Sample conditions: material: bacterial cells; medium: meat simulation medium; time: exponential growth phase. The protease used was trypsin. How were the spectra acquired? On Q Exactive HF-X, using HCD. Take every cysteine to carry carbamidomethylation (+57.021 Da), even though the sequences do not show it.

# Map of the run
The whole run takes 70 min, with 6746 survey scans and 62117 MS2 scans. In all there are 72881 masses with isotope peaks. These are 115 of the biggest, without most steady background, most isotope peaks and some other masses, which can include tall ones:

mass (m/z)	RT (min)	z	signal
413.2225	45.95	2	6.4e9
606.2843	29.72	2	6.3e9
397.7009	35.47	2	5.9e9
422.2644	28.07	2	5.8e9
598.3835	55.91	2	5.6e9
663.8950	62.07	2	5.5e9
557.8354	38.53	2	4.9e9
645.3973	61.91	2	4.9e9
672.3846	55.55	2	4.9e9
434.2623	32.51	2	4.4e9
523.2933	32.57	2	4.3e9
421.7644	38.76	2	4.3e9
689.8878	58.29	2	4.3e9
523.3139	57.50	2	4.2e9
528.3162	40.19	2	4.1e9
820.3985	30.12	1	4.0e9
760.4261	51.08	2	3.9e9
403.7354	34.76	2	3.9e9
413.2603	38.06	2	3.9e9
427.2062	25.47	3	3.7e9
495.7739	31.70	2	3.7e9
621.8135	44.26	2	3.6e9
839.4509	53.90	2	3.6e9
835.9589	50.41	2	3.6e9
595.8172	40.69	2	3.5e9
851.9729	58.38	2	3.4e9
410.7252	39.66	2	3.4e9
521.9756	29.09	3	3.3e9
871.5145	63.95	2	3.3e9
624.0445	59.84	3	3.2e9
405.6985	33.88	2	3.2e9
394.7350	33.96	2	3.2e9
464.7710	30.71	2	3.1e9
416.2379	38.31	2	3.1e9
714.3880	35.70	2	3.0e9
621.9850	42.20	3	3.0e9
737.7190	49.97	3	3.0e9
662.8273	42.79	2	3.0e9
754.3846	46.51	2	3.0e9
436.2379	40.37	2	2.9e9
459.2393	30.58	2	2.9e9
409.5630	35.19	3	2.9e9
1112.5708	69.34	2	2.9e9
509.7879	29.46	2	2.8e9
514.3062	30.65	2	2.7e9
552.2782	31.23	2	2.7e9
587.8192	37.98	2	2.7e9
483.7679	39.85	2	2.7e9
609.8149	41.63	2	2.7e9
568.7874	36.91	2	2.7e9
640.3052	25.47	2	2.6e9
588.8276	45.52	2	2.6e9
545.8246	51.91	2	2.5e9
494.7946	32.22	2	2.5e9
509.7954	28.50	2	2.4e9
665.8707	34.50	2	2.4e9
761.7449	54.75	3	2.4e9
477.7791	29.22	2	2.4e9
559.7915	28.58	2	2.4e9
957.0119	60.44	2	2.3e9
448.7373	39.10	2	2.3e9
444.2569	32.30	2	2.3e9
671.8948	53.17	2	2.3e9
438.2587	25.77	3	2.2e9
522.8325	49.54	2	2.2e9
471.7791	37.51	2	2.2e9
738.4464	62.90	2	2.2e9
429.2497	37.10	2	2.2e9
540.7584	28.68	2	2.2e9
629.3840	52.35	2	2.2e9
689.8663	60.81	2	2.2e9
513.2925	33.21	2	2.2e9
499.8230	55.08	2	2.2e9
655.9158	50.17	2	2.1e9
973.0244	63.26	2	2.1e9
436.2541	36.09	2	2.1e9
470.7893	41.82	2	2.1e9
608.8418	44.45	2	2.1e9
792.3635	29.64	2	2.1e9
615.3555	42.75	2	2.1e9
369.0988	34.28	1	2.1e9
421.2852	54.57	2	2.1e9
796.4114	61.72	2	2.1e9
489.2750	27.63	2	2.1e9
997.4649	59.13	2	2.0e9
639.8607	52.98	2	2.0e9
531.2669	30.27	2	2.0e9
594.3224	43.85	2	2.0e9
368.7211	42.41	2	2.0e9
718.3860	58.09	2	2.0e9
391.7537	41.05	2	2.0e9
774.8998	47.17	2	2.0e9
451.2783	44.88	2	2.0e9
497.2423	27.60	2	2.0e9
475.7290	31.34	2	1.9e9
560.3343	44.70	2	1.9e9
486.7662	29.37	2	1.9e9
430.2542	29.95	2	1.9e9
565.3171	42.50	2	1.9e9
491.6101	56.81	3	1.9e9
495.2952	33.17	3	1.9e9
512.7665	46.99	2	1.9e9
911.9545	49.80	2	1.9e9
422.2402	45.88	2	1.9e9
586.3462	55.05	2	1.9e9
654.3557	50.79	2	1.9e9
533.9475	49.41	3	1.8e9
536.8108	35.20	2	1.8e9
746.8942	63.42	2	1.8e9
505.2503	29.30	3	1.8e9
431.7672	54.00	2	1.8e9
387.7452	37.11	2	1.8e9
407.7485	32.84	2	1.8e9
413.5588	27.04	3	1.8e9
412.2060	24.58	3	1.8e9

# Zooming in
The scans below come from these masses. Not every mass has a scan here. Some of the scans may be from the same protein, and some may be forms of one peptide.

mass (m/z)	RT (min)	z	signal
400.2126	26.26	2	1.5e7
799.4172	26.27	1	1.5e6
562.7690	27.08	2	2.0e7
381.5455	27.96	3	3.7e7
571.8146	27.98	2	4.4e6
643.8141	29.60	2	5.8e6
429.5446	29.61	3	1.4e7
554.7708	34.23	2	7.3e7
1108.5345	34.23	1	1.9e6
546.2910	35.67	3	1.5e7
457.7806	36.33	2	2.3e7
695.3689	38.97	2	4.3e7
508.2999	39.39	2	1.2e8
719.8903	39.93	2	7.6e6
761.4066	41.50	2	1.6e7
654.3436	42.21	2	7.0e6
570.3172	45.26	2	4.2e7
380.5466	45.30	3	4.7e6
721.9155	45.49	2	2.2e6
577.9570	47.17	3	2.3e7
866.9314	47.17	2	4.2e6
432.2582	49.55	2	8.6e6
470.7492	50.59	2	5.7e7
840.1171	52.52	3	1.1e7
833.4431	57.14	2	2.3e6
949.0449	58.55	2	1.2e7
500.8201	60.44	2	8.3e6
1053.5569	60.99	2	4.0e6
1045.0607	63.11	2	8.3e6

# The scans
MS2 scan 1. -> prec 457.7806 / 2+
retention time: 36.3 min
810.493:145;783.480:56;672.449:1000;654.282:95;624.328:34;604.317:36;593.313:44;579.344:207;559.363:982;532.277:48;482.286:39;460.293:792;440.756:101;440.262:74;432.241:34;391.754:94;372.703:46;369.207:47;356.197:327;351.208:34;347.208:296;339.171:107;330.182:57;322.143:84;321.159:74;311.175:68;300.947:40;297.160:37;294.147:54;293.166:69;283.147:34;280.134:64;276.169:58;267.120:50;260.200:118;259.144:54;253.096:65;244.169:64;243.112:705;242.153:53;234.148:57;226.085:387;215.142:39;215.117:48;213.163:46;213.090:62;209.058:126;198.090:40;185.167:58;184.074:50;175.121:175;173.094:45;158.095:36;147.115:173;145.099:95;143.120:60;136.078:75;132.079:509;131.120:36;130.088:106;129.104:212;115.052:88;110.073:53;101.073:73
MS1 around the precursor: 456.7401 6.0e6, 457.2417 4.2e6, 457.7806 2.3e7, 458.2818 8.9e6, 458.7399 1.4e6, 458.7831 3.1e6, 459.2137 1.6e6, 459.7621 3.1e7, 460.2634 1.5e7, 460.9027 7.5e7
Assignment: NQLVIATR
Chance of being right: 99%
Close rivals: none close
Assignments:
101.073  imm. Q
145.099  int. AT-CO
158.095  y1-NH3
173.094  int. AT
175.121  y1
185.167  int. LV-CO
213.163  int. LV
215.117  a2
226.085  b2-NH3
242.153  int. QL
243.112  b2
259.144  y2-NH3
276.169  y2
330.182  y3-NH3
339.171  b3-NH3
347.208  y3
356.197  b3
391.754  y7-H2O^2
460.293  y4
559.363  y5
672.449  y6
783.480  y7-NH3

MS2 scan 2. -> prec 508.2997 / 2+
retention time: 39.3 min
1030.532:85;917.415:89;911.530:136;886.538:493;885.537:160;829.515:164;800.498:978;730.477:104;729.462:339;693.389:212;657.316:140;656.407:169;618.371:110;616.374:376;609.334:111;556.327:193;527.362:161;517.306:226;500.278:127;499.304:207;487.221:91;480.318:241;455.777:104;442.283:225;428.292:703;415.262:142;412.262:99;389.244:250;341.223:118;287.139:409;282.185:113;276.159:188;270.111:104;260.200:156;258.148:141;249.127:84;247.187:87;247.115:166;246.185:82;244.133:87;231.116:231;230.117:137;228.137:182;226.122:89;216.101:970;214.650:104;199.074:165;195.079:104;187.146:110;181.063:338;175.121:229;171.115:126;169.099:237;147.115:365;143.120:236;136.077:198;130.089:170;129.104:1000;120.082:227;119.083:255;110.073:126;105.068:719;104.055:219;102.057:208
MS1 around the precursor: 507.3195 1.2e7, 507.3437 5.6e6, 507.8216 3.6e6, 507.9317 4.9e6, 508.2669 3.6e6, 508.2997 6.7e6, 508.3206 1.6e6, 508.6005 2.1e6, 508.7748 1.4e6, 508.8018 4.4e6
Assignment: SQALVQLEK
Chance of being right: 99%
Close rivals: none close
Assignments:
102.057  imm. E
129.104  y1-H2O
130.089  y1-NH3
147.115  y1
199.074  b2-NH3
216.101  b2
258.148  y2-H2O
270.111  b3-NH3
276.159  y2
287.139  b3
341.223  int. LVQ
389.244  y3
412.262  int. QALV
455.777  y8-H2O^2
500.278  y4-NH3
517.306  y4
616.374  y5
729.462  y6
800.498  y7
911.530  y8-NH3

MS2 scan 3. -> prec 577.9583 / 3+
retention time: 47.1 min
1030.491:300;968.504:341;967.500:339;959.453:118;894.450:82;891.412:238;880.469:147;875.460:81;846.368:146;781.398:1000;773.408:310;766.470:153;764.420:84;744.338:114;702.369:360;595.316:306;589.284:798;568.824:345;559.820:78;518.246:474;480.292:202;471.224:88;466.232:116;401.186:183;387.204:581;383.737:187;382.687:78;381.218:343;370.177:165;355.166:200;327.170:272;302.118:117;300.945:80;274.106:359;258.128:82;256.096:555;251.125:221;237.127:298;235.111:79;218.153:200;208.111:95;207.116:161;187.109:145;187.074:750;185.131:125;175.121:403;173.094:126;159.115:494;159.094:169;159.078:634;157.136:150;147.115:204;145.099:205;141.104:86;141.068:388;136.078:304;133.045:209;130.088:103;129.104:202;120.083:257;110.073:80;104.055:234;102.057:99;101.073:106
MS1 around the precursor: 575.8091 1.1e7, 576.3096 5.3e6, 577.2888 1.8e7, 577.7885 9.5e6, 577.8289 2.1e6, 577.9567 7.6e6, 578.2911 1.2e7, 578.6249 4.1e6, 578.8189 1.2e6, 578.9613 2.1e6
Assignment: TAQFHCTLALAMPDR
Chance of being right: 99%
Close rivals: none close
Assignments:
101.073  imm. Q
104.055  imm. M
110.073  imm. H
120.083  imm. F
133.045  imm. C(cam)
145.099  a2
173.094  b2
175.121  y1
370.177  y3-NH3
387.204  y3
471.224  b8-H2O^2
518.246  y4
589.284  y5
702.369  y6
773.408  y7
846.368  b7
959.453  b8
1030.491  b9
Probable co-eluting peptide: GESVWDVYAK, 2+, precursor 577.29. Ions: y1 147.115, b2 187.074, y2 218.153, b3 274.106, y3 381.218, y5 595.316, y6 781.398, y7 880.469, y8 967.500

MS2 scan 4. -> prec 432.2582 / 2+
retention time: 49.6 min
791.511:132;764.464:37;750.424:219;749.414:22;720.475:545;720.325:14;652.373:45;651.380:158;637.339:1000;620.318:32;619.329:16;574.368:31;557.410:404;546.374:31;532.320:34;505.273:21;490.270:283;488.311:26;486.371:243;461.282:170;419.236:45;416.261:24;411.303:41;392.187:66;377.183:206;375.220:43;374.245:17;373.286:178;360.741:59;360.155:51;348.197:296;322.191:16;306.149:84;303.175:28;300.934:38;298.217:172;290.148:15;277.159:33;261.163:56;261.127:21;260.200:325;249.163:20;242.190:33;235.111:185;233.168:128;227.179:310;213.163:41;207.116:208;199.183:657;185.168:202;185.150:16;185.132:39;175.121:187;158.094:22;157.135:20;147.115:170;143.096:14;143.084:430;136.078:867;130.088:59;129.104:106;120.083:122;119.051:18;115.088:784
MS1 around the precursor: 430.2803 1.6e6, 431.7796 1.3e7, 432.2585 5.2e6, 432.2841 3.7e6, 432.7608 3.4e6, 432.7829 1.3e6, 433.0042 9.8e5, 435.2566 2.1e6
Assignment: ILFISDR
Chance of being right: 99%
Close rivals: none close
Assignments:
120.083  imm. F
158.094  y1-NH3
175.121  y1
199.183  a2
227.179  b2
290.148  y2
348.197  int. FIS
360.155  y3-NH3
374.245  b3
377.183  y3
461.282  int. LFIS
490.270  y4
546.374  a5
574.368  b5
619.329  y5-H2O
620.318  y5-NH3
637.339  y5
750.424  y6
Probable co-eluting peptide: AAYALLLK, 2+, precursor 431.78. Ions: b2 143.084, y1 147.115, y2 260.200, b3 306.149, y3 373.286, y4 486.371, y5 557.410, y6 720.475, y7 791.511

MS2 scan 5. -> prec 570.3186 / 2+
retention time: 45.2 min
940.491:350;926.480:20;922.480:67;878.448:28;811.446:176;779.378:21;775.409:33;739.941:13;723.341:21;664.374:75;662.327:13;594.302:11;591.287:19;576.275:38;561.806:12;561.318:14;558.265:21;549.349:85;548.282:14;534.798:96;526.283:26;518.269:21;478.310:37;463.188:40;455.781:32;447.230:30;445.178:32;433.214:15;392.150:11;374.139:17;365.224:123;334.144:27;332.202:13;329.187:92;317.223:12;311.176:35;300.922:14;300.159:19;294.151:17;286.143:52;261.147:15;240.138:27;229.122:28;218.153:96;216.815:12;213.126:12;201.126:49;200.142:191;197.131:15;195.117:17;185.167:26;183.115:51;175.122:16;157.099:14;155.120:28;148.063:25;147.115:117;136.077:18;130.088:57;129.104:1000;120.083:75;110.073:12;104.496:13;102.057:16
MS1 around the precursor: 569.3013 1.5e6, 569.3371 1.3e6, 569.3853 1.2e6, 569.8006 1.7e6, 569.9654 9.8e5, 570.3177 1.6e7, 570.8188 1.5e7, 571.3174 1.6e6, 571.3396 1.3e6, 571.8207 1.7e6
Assignment: AKEFDALFAK
Chance of being right: 99%
Close rivals: none close
Assignments:
102.057  imm. E
120.083  imm. F
129.104  y1-H2O
130.088  y1-NH3
147.115  y1
183.115  b2-NH3
200.142  b2
201.126  y2-NH3
218.153  y2
300.159  int. DAL
311.176  b3-H2O
329.187  b3
332.202  int. ALF
334.144  int. FDA
365.224  y3
374.139  int. EFD-H2O
392.150  int. EFD
447.230  int. FDAL
463.188  int. EFDA
478.310  y4
526.283  y9-NH3^2
534.798  y9^2
549.349  y5
561.806  precursor-NH3^2
591.287  b5
662.327  b6
664.374  y6
775.409  b7
811.446  y7
922.480  b8
940.491  y8

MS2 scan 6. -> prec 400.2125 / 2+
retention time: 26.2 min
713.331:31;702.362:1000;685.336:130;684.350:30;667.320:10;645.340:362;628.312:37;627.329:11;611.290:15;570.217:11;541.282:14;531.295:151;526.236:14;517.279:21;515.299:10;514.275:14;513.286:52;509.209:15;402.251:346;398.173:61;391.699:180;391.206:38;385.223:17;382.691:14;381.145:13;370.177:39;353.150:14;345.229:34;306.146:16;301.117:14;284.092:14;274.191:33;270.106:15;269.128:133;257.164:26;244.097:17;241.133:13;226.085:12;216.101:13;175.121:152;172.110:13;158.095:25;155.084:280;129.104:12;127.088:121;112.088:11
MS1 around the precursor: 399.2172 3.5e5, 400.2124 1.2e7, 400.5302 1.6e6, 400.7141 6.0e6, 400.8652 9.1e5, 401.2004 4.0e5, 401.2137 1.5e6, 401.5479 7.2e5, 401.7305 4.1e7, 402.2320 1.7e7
Assignment: NDPQAVR
Chance of being right: 85%
Close rivals: none close
Assignments:
112.088  imm. R-NH3
158.095  y1-NH3
175.121  y1
257.164  y2-NH3
274.191  y2
345.229  y3
391.206  precursor-H2O^2
391.699  precursor-NH3^2
509.209  b5-NH3
526.236  b5

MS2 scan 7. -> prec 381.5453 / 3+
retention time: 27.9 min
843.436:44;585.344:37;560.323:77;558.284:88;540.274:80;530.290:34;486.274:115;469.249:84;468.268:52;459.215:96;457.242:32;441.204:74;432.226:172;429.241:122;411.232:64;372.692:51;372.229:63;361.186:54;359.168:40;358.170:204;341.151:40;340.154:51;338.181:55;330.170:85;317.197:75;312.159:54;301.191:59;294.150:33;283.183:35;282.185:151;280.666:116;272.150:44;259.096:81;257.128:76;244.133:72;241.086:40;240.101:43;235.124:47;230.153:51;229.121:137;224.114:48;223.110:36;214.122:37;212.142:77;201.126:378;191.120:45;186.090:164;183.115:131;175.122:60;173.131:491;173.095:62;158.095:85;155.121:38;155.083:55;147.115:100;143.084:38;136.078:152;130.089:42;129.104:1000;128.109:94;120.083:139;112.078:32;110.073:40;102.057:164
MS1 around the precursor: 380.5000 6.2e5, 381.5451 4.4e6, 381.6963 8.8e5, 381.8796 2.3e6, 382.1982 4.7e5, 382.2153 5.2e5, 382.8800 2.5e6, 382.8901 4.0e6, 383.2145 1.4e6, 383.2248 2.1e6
Assignment: TVVEVHETTK
Chance of being right: 85%
Close rivals: none close
Assignments:
110.073  imm. H
147.115  y1
173.131  a2
183.115  b2-H2O
201.126  b2
230.153  y2-H2O
282.185  b3-H2O
411.232  b4-H2O
429.241  b4
843.436  y7

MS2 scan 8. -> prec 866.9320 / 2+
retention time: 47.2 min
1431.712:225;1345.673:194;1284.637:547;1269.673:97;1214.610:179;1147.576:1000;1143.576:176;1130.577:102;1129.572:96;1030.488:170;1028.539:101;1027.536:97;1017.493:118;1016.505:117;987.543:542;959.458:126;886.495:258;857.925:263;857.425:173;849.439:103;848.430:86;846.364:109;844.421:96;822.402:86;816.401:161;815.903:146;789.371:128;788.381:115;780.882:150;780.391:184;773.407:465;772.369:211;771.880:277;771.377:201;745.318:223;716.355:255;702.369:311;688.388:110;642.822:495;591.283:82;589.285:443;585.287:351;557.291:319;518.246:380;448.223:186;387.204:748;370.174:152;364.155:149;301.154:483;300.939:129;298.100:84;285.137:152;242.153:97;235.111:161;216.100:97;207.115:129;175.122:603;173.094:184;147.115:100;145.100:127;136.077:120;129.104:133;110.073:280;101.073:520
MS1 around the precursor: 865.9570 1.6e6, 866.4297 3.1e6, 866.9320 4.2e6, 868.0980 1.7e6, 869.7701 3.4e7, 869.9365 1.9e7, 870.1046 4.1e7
Assignment: TAQFHCTLALAMPDR selected as M+1
Chance of being right: 99%
Close rivals: none close
Assignments:
101.073  imm. Q
110.073  imm. H
145.100  a2
173.094  b2
175.122  y1
285.137  int. FH
298.100  int. HC
301.154  b3
370.174  y3-NH3
387.204  y3
448.223  b4
518.246  y4
557.291  a5
585.287  b5
589.285  y5
642.822  y11^2
702.369  y6
716.355  y12^2
745.318  b6
771.377  y13-H2O^2
771.880  y13-NH3^2
773.407  y7
780.391  y13^2
815.903  y14^2
816.401  y14^2 isotope
846.364  b7
857.425  precursor-H2O^2
857.925  precursor-NH3^2
886.495  y8
959.458  b8
987.543  y9
1030.488  b9
1129.572  y10-H2O
1130.577  y10-H2O isotope
1143.576  b10
1147.576  y10
1214.610  b11
1284.637  y11
1345.673  b12
1431.712  y12

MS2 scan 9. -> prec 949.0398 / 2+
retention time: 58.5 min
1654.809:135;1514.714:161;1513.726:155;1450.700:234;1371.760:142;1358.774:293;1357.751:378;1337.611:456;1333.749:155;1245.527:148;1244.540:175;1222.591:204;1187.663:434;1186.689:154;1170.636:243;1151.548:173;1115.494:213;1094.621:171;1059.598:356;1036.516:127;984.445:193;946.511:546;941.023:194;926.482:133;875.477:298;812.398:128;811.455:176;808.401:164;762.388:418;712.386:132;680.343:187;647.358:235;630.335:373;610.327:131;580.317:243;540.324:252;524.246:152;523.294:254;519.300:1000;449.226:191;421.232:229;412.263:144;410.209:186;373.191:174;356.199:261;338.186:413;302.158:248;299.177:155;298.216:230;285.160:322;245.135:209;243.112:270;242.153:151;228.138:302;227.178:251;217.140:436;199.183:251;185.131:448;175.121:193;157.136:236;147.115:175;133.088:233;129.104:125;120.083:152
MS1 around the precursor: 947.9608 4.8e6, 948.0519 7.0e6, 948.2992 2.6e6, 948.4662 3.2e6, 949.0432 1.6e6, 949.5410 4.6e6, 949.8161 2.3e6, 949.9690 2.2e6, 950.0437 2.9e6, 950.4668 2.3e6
Assignment: ALLNQGIQLAIDQPFQK
Chance of being right: 99%
Close rivals: none close
Assignments:
120.083  imm. F
129.104  y1-H2O
147.115  y1
157.136  a2
185.131  b2
199.183  int. LL-CO
227.178  int. LL
228.138  int. LN
242.153  int. IQ
243.112  int. NQ
298.216  b3
299.177  int. QGI
356.199  int. LNQ
373.191  int. QPF
412.263  b4
519.300  y4
523.294  b5-NH3
540.324  b5
580.317  b6-NH3
630.335  y5-NH3
647.358  y5
762.388  y6
875.477  y7
946.511  y8
1059.598  y9
1170.636  y10-NH3
1187.663  y10
1357.751  y12
Probable co-eluting peptide: MIGFIDADDIQGVADYR, 2+, precursor 949.96. Ions: y1 175.121, b2 245.135, b3 302.158, y2 338.186, b4 449.226, y6 680.343, y7 808.401, y9 1036.516, y10 1151.548, y11 1222.591, y12 1337.611, y13 1450.700

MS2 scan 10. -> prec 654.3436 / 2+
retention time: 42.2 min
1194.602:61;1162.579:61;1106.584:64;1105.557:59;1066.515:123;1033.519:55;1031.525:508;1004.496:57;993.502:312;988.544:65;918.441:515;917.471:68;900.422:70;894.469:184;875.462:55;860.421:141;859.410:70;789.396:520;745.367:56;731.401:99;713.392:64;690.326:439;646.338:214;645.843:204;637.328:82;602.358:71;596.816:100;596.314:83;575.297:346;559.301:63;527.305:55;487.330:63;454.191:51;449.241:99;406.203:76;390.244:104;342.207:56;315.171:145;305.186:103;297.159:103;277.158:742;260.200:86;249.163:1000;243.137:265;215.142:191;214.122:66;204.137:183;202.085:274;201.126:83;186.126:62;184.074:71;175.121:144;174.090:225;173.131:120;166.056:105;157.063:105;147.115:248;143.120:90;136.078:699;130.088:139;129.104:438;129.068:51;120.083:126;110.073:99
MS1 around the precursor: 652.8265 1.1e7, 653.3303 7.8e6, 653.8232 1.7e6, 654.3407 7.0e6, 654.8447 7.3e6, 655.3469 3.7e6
Assignment: LYLEVDSQNAR
Chance of being right: 99%
Close rivals: none close
Assignments:
136.078  imm. Y
175.121  y1
215.142  int. LE-CO
243.137  int. LE
249.163  a2
277.158  b2
342.207  int. LEV
390.244  b3
406.203  int. YLE
575.297  y5
690.326  y6
789.396  y7
900.422  y8-H2O
918.441  y8
1031.525  y9
1194.602  y10

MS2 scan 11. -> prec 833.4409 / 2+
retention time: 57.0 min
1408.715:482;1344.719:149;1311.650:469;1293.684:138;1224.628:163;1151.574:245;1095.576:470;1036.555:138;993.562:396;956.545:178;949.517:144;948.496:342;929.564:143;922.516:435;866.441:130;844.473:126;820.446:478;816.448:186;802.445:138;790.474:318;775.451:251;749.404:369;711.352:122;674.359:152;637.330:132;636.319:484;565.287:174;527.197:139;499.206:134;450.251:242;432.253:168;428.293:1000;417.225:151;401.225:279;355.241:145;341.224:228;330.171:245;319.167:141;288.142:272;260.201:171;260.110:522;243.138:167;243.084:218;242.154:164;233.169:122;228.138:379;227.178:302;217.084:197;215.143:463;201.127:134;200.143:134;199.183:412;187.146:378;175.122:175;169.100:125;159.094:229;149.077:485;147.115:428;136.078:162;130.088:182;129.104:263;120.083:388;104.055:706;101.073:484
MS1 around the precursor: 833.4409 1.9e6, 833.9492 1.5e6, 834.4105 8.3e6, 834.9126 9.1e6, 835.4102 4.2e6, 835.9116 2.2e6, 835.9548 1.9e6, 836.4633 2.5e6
Assignment: LLQSEFQAIADFQR
Chance of being right: 90%
Close rivals: none close
Assignments:
101.073  imm. Q
120.083  imm. F
175.122  y1
199.183  a2
227.178  b2
355.241  b3
450.251  y3
565.287  y4
636.319  y5
711.352  y12-H2O^2
749.404  y6
820.446  y7
948.496  y8
1095.576  y9
1224.628  y10
1311.650  y11

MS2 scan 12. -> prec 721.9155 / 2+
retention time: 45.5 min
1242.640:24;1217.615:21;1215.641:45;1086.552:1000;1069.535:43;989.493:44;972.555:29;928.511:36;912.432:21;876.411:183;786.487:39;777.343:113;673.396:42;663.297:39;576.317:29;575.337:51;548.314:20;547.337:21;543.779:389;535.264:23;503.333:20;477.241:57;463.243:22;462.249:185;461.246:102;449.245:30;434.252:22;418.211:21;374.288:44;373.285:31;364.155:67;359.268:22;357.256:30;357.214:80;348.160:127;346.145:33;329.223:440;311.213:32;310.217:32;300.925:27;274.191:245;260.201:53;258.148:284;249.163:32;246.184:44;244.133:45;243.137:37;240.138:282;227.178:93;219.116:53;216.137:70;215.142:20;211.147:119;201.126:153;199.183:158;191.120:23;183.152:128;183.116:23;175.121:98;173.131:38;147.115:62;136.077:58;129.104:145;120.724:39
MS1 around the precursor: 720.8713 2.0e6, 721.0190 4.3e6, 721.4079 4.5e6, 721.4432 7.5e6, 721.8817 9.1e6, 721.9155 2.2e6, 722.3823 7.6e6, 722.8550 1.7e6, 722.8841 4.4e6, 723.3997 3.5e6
Assignment: LLENGELTTNPIK selected as M+1
Chance of being right: 80%
Close rivals: none close
Assignments:
129.104  y1-H2O
147.115  y1
199.183  a2
227.178  b2
260.201  y2
357.256  y3
673.396  y6
786.487  y7
972.555  y9
1215.641  y11

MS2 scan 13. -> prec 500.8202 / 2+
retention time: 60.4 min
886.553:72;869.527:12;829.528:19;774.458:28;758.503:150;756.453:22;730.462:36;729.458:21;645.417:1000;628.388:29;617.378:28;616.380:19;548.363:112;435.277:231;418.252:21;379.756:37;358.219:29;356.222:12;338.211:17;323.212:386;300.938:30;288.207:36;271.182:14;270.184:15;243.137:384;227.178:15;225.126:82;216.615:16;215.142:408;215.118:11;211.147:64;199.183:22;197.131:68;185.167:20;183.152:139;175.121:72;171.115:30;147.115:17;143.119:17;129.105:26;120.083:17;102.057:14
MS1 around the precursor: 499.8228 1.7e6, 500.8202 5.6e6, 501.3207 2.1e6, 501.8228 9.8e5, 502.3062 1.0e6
Assignment: ELLPIFIR
Chance of being right: 99%
Close rivals: none close
Assignments:
102.057  a1
120.083  imm. F
175.121  y1
183.152  int. LP-CO
199.183  int. LL-CO
211.147  int. LP
215.142  a2
225.126  b2-H2O
227.178  int. LL
243.137  b2
271.182  y2-NH3
288.207  y2
323.212  y5^2
338.211  b3-H2O
356.222  b3
358.219  int. PIF
379.756  y6^2
418.252  y3-NH3
435.277  y3
548.363  y4
628.388  y5-NH3
645.417  y5
758.503  y6

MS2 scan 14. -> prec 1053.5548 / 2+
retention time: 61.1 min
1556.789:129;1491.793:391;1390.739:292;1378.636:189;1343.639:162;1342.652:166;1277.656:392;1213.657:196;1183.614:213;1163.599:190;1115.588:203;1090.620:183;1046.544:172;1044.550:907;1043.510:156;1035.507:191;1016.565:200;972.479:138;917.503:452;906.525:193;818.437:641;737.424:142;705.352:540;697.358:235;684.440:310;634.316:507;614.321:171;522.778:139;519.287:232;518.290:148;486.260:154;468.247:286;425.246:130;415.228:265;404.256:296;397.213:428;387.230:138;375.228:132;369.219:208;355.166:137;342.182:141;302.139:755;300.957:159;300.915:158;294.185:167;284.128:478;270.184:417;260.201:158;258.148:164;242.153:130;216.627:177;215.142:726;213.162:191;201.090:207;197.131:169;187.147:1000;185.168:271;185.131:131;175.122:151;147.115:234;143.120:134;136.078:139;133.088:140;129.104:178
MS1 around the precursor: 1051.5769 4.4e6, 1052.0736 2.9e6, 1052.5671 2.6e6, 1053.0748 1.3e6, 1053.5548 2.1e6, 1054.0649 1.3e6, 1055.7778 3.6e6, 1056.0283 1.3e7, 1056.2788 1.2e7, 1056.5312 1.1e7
Assignment: AETIAQTLNM(ox)VVLADDSGLK selected as M+1
Chance of being right: 99%
Close rivals: none close
Assignments:
129.104  y1-H2O
147.115  y1
185.131  int. IA
185.168  int. VL-CO
187.147  int. TI-CO
197.131  int. TI-H2O
201.090  b2
213.162  int. VL
215.142  int. TI
258.148  int. SGL
260.201  y2
284.128  b3-H2O
302.139  b3
387.230  y4-NH3
397.213  b4-H2O
404.256  y4
415.228  b4
468.247  b5-H2O
486.260  b5
519.287  y5
614.321  b6
634.316  y6
697.358  b7-H2O
705.352  y7
818.437  y8
917.503  y9
1016.565  y10
1044.550  precursor-NH3^2
1163.599  y11
1213.657  y12-CH4SO
1277.656  y12
1390.739  y13
1491.793  y14

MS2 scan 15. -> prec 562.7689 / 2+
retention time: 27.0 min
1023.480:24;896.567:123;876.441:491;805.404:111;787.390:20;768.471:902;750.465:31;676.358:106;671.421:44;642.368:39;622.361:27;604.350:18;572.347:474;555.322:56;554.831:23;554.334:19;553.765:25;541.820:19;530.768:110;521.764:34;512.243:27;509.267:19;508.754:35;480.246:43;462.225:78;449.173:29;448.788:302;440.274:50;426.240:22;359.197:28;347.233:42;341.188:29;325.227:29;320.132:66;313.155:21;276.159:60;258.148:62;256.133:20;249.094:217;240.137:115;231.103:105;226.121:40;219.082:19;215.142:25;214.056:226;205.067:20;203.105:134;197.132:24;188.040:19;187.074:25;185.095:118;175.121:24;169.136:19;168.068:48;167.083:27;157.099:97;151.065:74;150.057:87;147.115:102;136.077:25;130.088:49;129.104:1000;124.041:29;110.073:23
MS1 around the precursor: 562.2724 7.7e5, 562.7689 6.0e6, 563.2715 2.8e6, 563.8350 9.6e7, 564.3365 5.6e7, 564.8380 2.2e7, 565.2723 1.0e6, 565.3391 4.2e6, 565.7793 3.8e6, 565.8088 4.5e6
Assignment: TM(ox)AELTGEEK
Chance of being right: 99%
Close rivals: none close
Assignments:
129.104  y1-H2O
130.088  y1-NH3
147.115  y1
185.095  b2-CH4SO
249.094  b2
256.133  b3-CH4SO
258.148  y2-H2O
276.159  y2
320.132  b3
449.173  b4
462.225  y4
480.246  y9-CH4SO^2
512.243  y9^2
530.768  precursor-CH4SO^2
553.765  precursor-H2O^2
676.358  y6
787.390  y7-H2O
805.404  y7
876.441  y8
1023.480  y9

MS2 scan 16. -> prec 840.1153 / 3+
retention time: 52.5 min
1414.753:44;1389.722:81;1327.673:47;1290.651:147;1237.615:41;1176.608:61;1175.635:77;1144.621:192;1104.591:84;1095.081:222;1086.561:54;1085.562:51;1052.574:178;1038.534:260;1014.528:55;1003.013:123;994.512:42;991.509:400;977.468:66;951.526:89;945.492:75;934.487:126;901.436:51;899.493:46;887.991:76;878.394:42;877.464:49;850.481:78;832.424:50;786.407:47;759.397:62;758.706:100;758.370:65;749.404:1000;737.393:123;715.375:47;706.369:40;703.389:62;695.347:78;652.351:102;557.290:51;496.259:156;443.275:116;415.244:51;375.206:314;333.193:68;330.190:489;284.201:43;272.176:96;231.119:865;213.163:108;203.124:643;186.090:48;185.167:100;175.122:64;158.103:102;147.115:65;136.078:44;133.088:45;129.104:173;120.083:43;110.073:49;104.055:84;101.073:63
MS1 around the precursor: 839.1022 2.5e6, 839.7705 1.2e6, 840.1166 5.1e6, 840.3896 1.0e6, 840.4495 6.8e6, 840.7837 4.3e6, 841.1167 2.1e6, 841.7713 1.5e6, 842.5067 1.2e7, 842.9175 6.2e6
Assignment: MVVLADDSGLKVDALGGQPGVYSAR
Chance of being right: 99%
Close rivals: none close
Assignments:
101.073  imm. Q
104.055  imm. M
136.078  imm. Y
175.122  y1
185.167  int. VL-CO
186.090  int. GQ
203.124  a2
213.163  int. VL
231.119  b2
284.201  int. VLA
330.190  b3
333.193  y3
375.206  y7^2
443.275  b4
496.259  y4
652.351  y6
749.404  y7
877.464  y8
887.991  y18^2
934.487  y9
945.492  y19^2
991.509  y10
994.512  y20-NH3^2
1003.013  y20^2
1038.534  y21^2
1086.561  y22-NH3^2
1095.081  y22^2
1104.591  y11
1144.621  y23^2
1175.635  y12
1290.651  y13
1389.722  y14
1414.753  b14

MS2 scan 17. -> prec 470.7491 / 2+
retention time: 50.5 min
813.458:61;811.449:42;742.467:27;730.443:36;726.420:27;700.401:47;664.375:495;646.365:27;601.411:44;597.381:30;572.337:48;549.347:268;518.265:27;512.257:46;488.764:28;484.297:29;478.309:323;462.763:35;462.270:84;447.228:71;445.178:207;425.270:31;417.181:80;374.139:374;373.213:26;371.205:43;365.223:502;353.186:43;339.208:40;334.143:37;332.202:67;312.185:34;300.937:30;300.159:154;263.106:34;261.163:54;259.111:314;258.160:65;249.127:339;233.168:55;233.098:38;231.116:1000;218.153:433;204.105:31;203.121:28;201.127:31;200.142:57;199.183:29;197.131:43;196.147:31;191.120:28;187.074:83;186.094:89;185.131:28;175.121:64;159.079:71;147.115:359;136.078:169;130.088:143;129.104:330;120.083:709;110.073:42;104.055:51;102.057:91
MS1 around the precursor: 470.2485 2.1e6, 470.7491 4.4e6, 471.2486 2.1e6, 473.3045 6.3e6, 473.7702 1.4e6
Relative to scan 5, the neutral mass is about 199.14 Da lighter. Shared peaks include scan 5's y1, y2, y3, y4, y5, y6 and y7.
Assignment: EFDALFAK
Chance of being right: 99%
Close rivals: none close
Assignments:
102.057  a1
120.083  imm. F
129.104  y1-H2O
130.088  y1-NH3
147.115  y1
159.079  int. DA-CO
185.131  int. AL
187.074  int. DA
200.142  y2-H2O
201.127  y2-NH3
218.153  y2
233.168  int. LF-CO
249.127  a2
259.111  b2-H2O
261.163  int. LF
263.106  int. FD
300.159  int. DAL
332.202  int. ALF
334.143  int. FDA
365.223  y3
374.139  b3-H2O
445.178  b4-H2O
447.228  int. FDAL
478.309  y4
549.347  y5
646.365  y6-H2O
664.375  y6
811.449  y7

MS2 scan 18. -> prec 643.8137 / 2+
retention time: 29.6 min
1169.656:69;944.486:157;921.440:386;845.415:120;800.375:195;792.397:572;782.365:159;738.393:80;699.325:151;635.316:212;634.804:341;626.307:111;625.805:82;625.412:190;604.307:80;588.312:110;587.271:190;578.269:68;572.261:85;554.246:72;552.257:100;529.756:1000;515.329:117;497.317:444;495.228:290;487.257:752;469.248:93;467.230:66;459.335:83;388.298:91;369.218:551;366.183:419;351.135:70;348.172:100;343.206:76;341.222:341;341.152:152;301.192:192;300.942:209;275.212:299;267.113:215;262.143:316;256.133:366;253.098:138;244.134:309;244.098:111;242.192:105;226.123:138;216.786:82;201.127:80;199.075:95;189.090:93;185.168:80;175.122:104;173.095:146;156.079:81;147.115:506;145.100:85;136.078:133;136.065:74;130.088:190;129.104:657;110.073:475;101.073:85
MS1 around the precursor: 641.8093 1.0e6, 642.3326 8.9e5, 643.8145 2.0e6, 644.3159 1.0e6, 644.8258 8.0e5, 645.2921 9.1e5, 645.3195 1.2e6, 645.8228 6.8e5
Assignment: LDHEGFTPQDK
Chance of being right: 99%
Close rivals: none close
Assignments:
101.073  imm. Q
110.073  imm. H
129.104  y1-H2O
130.088  y1-NH3
147.115  y1
201.127  a2
226.123  int. PQ
244.098  int. QD
244.134  y2-H2O
253.098  int. DH
262.143  y2
267.113  int. HE
341.152  int. PQD
348.172  b3-H2O
366.183  b3
467.230  a4
469.248  y4-H2O
487.257  y4
495.228  b4
529.756  y9^2
578.269  y10-H2O^2
587.271  y10^2
588.312  y5
634.804  precursor-H2O^2
699.325  b6
782.365  b7-H2O
792.397  y7
800.375  b7
921.440  y8

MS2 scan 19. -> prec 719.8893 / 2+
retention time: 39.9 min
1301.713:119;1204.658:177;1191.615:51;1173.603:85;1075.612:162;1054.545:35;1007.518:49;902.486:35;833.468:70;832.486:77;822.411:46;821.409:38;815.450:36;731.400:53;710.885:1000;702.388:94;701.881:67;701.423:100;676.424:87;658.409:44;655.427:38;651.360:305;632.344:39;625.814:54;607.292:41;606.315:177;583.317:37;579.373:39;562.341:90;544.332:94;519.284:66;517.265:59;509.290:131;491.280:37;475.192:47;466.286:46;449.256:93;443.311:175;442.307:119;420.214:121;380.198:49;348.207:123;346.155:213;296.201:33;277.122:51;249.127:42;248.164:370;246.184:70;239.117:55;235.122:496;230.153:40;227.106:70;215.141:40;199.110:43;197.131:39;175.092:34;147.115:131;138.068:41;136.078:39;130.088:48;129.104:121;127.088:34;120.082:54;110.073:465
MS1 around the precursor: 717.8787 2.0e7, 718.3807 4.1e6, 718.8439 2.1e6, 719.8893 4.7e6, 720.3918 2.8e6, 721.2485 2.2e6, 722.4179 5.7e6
Assignment: HPEGSVLISVGDTK
Chance of being right: 99%
Close rivals: none close
Assignments:
110.073  imm. H
129.104  y1-H2O
130.088  y1-NH3
147.115  y1
199.110  int. PE-CO
227.106  int. PE
230.153  y2-H2O
235.122  b2
248.164  y2
346.155  b3-H2O
420.214  y4
466.286  y9^2
519.284  y5
583.317  int. PEGSVL
606.315  y6
607.292  b6
651.360  y13^2
710.885  precursor-H2O^2
815.450  b8-H2O
832.486  y8
833.468  b8
902.486  b9-H2O
1075.612  y11
1173.603  b12-H2O
1191.615  b12
1204.658  y12
1301.713  y13

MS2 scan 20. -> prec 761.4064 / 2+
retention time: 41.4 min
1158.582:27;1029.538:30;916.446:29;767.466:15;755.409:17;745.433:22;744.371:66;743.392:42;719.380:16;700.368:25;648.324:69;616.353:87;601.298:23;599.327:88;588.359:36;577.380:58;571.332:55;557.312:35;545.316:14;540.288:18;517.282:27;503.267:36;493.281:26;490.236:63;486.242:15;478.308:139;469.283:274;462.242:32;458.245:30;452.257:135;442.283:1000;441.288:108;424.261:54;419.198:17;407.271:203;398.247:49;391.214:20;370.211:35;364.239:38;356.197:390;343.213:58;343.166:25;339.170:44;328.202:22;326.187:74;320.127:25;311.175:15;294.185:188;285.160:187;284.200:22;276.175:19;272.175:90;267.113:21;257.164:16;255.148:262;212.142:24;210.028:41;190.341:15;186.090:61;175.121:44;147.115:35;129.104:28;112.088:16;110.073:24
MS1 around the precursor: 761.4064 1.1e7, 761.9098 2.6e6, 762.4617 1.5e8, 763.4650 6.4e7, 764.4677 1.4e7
Assignment: LLHELTDVPEAER
Chance of being right: 90%
Close rivals: none close
Assignments:
110.073  imm. H
112.088  imm. R-NH3
175.121  y1
364.239  b3
452.257  b8-H2O^2
486.242  y4-H2O
493.281  b4
588.359  b5-H2O
601.298  y5
648.324  y11^2
700.368  y6
916.446  y8
1029.538  y9
1158.582  y10

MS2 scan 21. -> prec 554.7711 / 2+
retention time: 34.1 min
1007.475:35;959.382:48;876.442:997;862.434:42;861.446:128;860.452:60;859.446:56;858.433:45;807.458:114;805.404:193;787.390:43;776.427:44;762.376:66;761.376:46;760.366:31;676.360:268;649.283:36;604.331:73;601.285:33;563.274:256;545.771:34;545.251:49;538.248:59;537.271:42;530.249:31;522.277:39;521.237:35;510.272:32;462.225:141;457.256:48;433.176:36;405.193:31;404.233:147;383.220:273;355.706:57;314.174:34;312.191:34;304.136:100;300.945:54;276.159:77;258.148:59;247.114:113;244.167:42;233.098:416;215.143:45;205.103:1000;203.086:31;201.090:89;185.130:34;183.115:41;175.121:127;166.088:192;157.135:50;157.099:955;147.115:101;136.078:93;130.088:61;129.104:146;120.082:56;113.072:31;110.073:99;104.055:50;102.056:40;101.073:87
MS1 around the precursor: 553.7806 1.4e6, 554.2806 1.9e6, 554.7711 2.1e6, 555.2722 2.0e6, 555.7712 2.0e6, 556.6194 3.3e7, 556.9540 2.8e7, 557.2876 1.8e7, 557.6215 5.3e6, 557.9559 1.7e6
Compared with scan 15, this peptide measures about 16.00 Da lighter. The peaks in common include that scan's y1, y2, y4, y6, y7 and y8. Moved by the same mass: scan 15's b2 to 233.098, b3 to 304.136, b4 to 433.176, y9 to 1007.475.
Assignment: TMAELTGEEK
Chance of being right: 99%
Close rivals: none close
Assignments:
102.056  imm. E
104.055  imm. M
129.104  y1-H2O
130.088  y1-NH3
147.115  y1
201.090  int. AE
203.086  int. MA
205.103  a2
215.143  int. LT
233.098  b2
258.148  y2-H2O
276.159  y2
304.136  b3
314.174  int. AEL
433.176  b4
462.225  y4
563.274  y5
676.360  y6
787.390  y7-H2O
805.404  y7
858.433  y8-H2O
876.442  y8
1007.475  y9

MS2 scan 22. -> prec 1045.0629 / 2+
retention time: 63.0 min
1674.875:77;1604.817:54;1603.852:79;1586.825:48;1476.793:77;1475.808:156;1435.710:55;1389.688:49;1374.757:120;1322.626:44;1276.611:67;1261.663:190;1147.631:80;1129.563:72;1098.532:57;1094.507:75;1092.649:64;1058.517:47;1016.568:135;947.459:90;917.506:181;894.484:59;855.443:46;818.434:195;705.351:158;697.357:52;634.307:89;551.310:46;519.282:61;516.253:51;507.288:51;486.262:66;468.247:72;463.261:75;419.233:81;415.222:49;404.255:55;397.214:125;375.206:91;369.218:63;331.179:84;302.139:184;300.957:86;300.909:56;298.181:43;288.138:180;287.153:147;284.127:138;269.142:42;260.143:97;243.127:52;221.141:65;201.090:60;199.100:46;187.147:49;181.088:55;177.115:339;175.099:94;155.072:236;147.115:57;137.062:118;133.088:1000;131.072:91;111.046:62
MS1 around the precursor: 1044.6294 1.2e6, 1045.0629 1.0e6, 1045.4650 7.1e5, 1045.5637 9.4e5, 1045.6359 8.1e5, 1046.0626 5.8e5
Assignment: AETIAQTLNMVVLADDSGLK
Chance of being right: 99%
Close rivals: none close
Assignments:
147.115  y1
201.090  b2
284.127  b3-H2O
302.139  b3
397.214  b4-H2O
404.255  y4
415.222  b4
468.247  b5-H2O
486.262  b5
519.282  y5
634.307  y6
697.357  b7-H2O
705.351  y7
818.434  y8
894.484  y17^2
917.506  y9
1016.568  y10
1147.631  y11
1261.663  y12
1374.757  y13
1475.808  y14
1586.825  y15-NH3
1603.852  y15
1674.875  y16

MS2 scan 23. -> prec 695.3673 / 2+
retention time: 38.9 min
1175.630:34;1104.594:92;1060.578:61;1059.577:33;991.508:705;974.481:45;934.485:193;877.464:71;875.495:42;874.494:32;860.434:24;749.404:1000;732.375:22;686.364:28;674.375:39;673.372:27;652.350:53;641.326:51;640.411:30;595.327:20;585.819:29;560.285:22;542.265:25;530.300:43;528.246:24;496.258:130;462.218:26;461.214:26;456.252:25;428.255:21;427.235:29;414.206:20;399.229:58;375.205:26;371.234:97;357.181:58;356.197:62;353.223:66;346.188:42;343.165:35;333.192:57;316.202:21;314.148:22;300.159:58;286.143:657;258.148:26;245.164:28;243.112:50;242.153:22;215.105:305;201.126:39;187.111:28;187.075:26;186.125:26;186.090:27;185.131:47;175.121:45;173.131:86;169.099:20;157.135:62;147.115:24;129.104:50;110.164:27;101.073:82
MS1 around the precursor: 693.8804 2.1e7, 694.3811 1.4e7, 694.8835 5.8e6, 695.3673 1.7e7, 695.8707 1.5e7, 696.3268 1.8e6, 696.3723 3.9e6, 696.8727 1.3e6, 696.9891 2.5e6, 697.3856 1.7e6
Against scan 16, this peptide measures about 1128.60 Da lighter. Recurring here: that scan's y6, y7, y7^2, y8, y9, y10, y11 and y12. Shifted by that mass: that scan's b14 to 286.143 (b3 here).
Assignment: VDALGGQPGVYSAR
Chance of being right: 99%
Close rivals: none close
Assignments:
101.073  imm. Q
157.135  int. AL-CO
175.121  y1
185.131  int. AL
186.090  int. GQ
187.075  int. DA
187.111  a2
215.105  b2
242.153  int. ALG
243.112  int. GGQ
258.148  a3
286.143  b3
300.159  int. DAL
333.192  y3
356.197  int. LGGQ
357.181  int. DALG
371.234  a4
375.205  y7^2
399.229  b4
428.255  a5
456.252  b5
496.258  y4
595.327  y5
652.350  y6
686.364  precursor-H2O^2
732.375  y7-NH3
749.404  y7
860.434  y8-NH3
877.464  y8
934.485  y9
974.481  y10-NH3
991.508  y10
1104.594  y11
1175.630  y12

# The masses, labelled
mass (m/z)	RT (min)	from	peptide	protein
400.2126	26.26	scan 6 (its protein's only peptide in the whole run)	NDPQAVR	Ig-like domain-containing protein (A0AAW9K5X4) (rests on one peptide)
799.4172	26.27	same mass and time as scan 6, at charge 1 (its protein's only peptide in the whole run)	NDPQAVR	Ig-like domain-containing protein (A0AAW9K5X4) (rests on one peptide)
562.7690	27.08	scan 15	TM(ox)AELTGEEK	rph
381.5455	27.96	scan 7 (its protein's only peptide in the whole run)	TVVEVHETTK	esaA (rests on one peptide)
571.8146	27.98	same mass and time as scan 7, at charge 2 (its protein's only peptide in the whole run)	TVVEVHETTK	esaA (rests on one peptide)
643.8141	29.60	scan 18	LDHEGFTPQDK	N-acetyltransferase domain-containing protein (A0A7Z8G4Z1)
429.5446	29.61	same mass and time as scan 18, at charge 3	LDHEGFTPQDK	N-acetyltransferase domain-containing protein (A0A7Z8G4Z1)
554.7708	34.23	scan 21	TMAELTGEEK	rph
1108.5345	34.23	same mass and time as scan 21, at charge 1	TMAELTGEEK	rph
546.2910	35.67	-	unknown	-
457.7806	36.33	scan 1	NQLVIATR	rph
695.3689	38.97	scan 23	VDALGGQPGVYSAR	rph
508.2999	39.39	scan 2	SQALVQLEK	rph
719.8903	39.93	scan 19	HPEGSVLISVGDTK	rph
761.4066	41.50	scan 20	LLHELTDVPEAER	rph
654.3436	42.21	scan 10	LYLEVDSQNAR	N-acetyltransferase domain-containing protein (A0A7Z8G4Z1)
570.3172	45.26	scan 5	AKEFDALFAK	rph
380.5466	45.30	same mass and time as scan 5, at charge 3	AKEFDALFAK	rph
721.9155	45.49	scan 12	LLENGELTTNPIK selected as M+1 (uncertain)	rph, if the peptide is right
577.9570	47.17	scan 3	TAQFHCTLALAMPDR	rph
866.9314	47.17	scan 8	TAQFHCTLALAMPDR selected as M+1	rph
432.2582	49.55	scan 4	ILFISDR	N-acetyltransferase domain-containing protein (A0A7Z8G4Z1)
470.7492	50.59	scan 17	EFDALFAK	rph
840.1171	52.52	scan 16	MVVLADDSGLKVDALGGQPGVYSAR	rph
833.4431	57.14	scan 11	LLQSEFQAIADFQR	gntK
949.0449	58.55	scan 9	ALLNQGIQLAIDQPFQK	N-acetyltransferase domain-containing protein (A0A7Z8G4Z1)
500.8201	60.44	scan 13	ELLPIFIR	gntK
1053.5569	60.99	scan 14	AETIAQTLNM(ox)VVLADDSGLK selected as M+1	rph
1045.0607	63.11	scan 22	AETIAQTLNMVVLADDSGLK	rph

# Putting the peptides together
- Scans 1, 2, 3, 5, 8, 14, 15, 16, 17, 19, 20, 21, 22 and 23: 11 peptides of Multifunctional fusion protein (rph, A0A7Z8G3C2). These scans cover residues 23-36, 253-260, 265-274, 306-339, 354-381, 418-427 and 434-442 of its 450 residues. Scan 12 may belong here too.
- Scans 4, 9, 10 and 18: 4 peptides of N-acetyltransferase domain-containing protein (CKN69_08830, A0A7Z8G4Z1). These scans cover residues 109-115, 169-179 and 236-263 of its 286 residues.
- Scans 11 and 13: 2 peptides of Gluconokinase (gntK, A0A7Z8CZ53). These scans cover residues 484-491 and 495-508 of its 512 residues.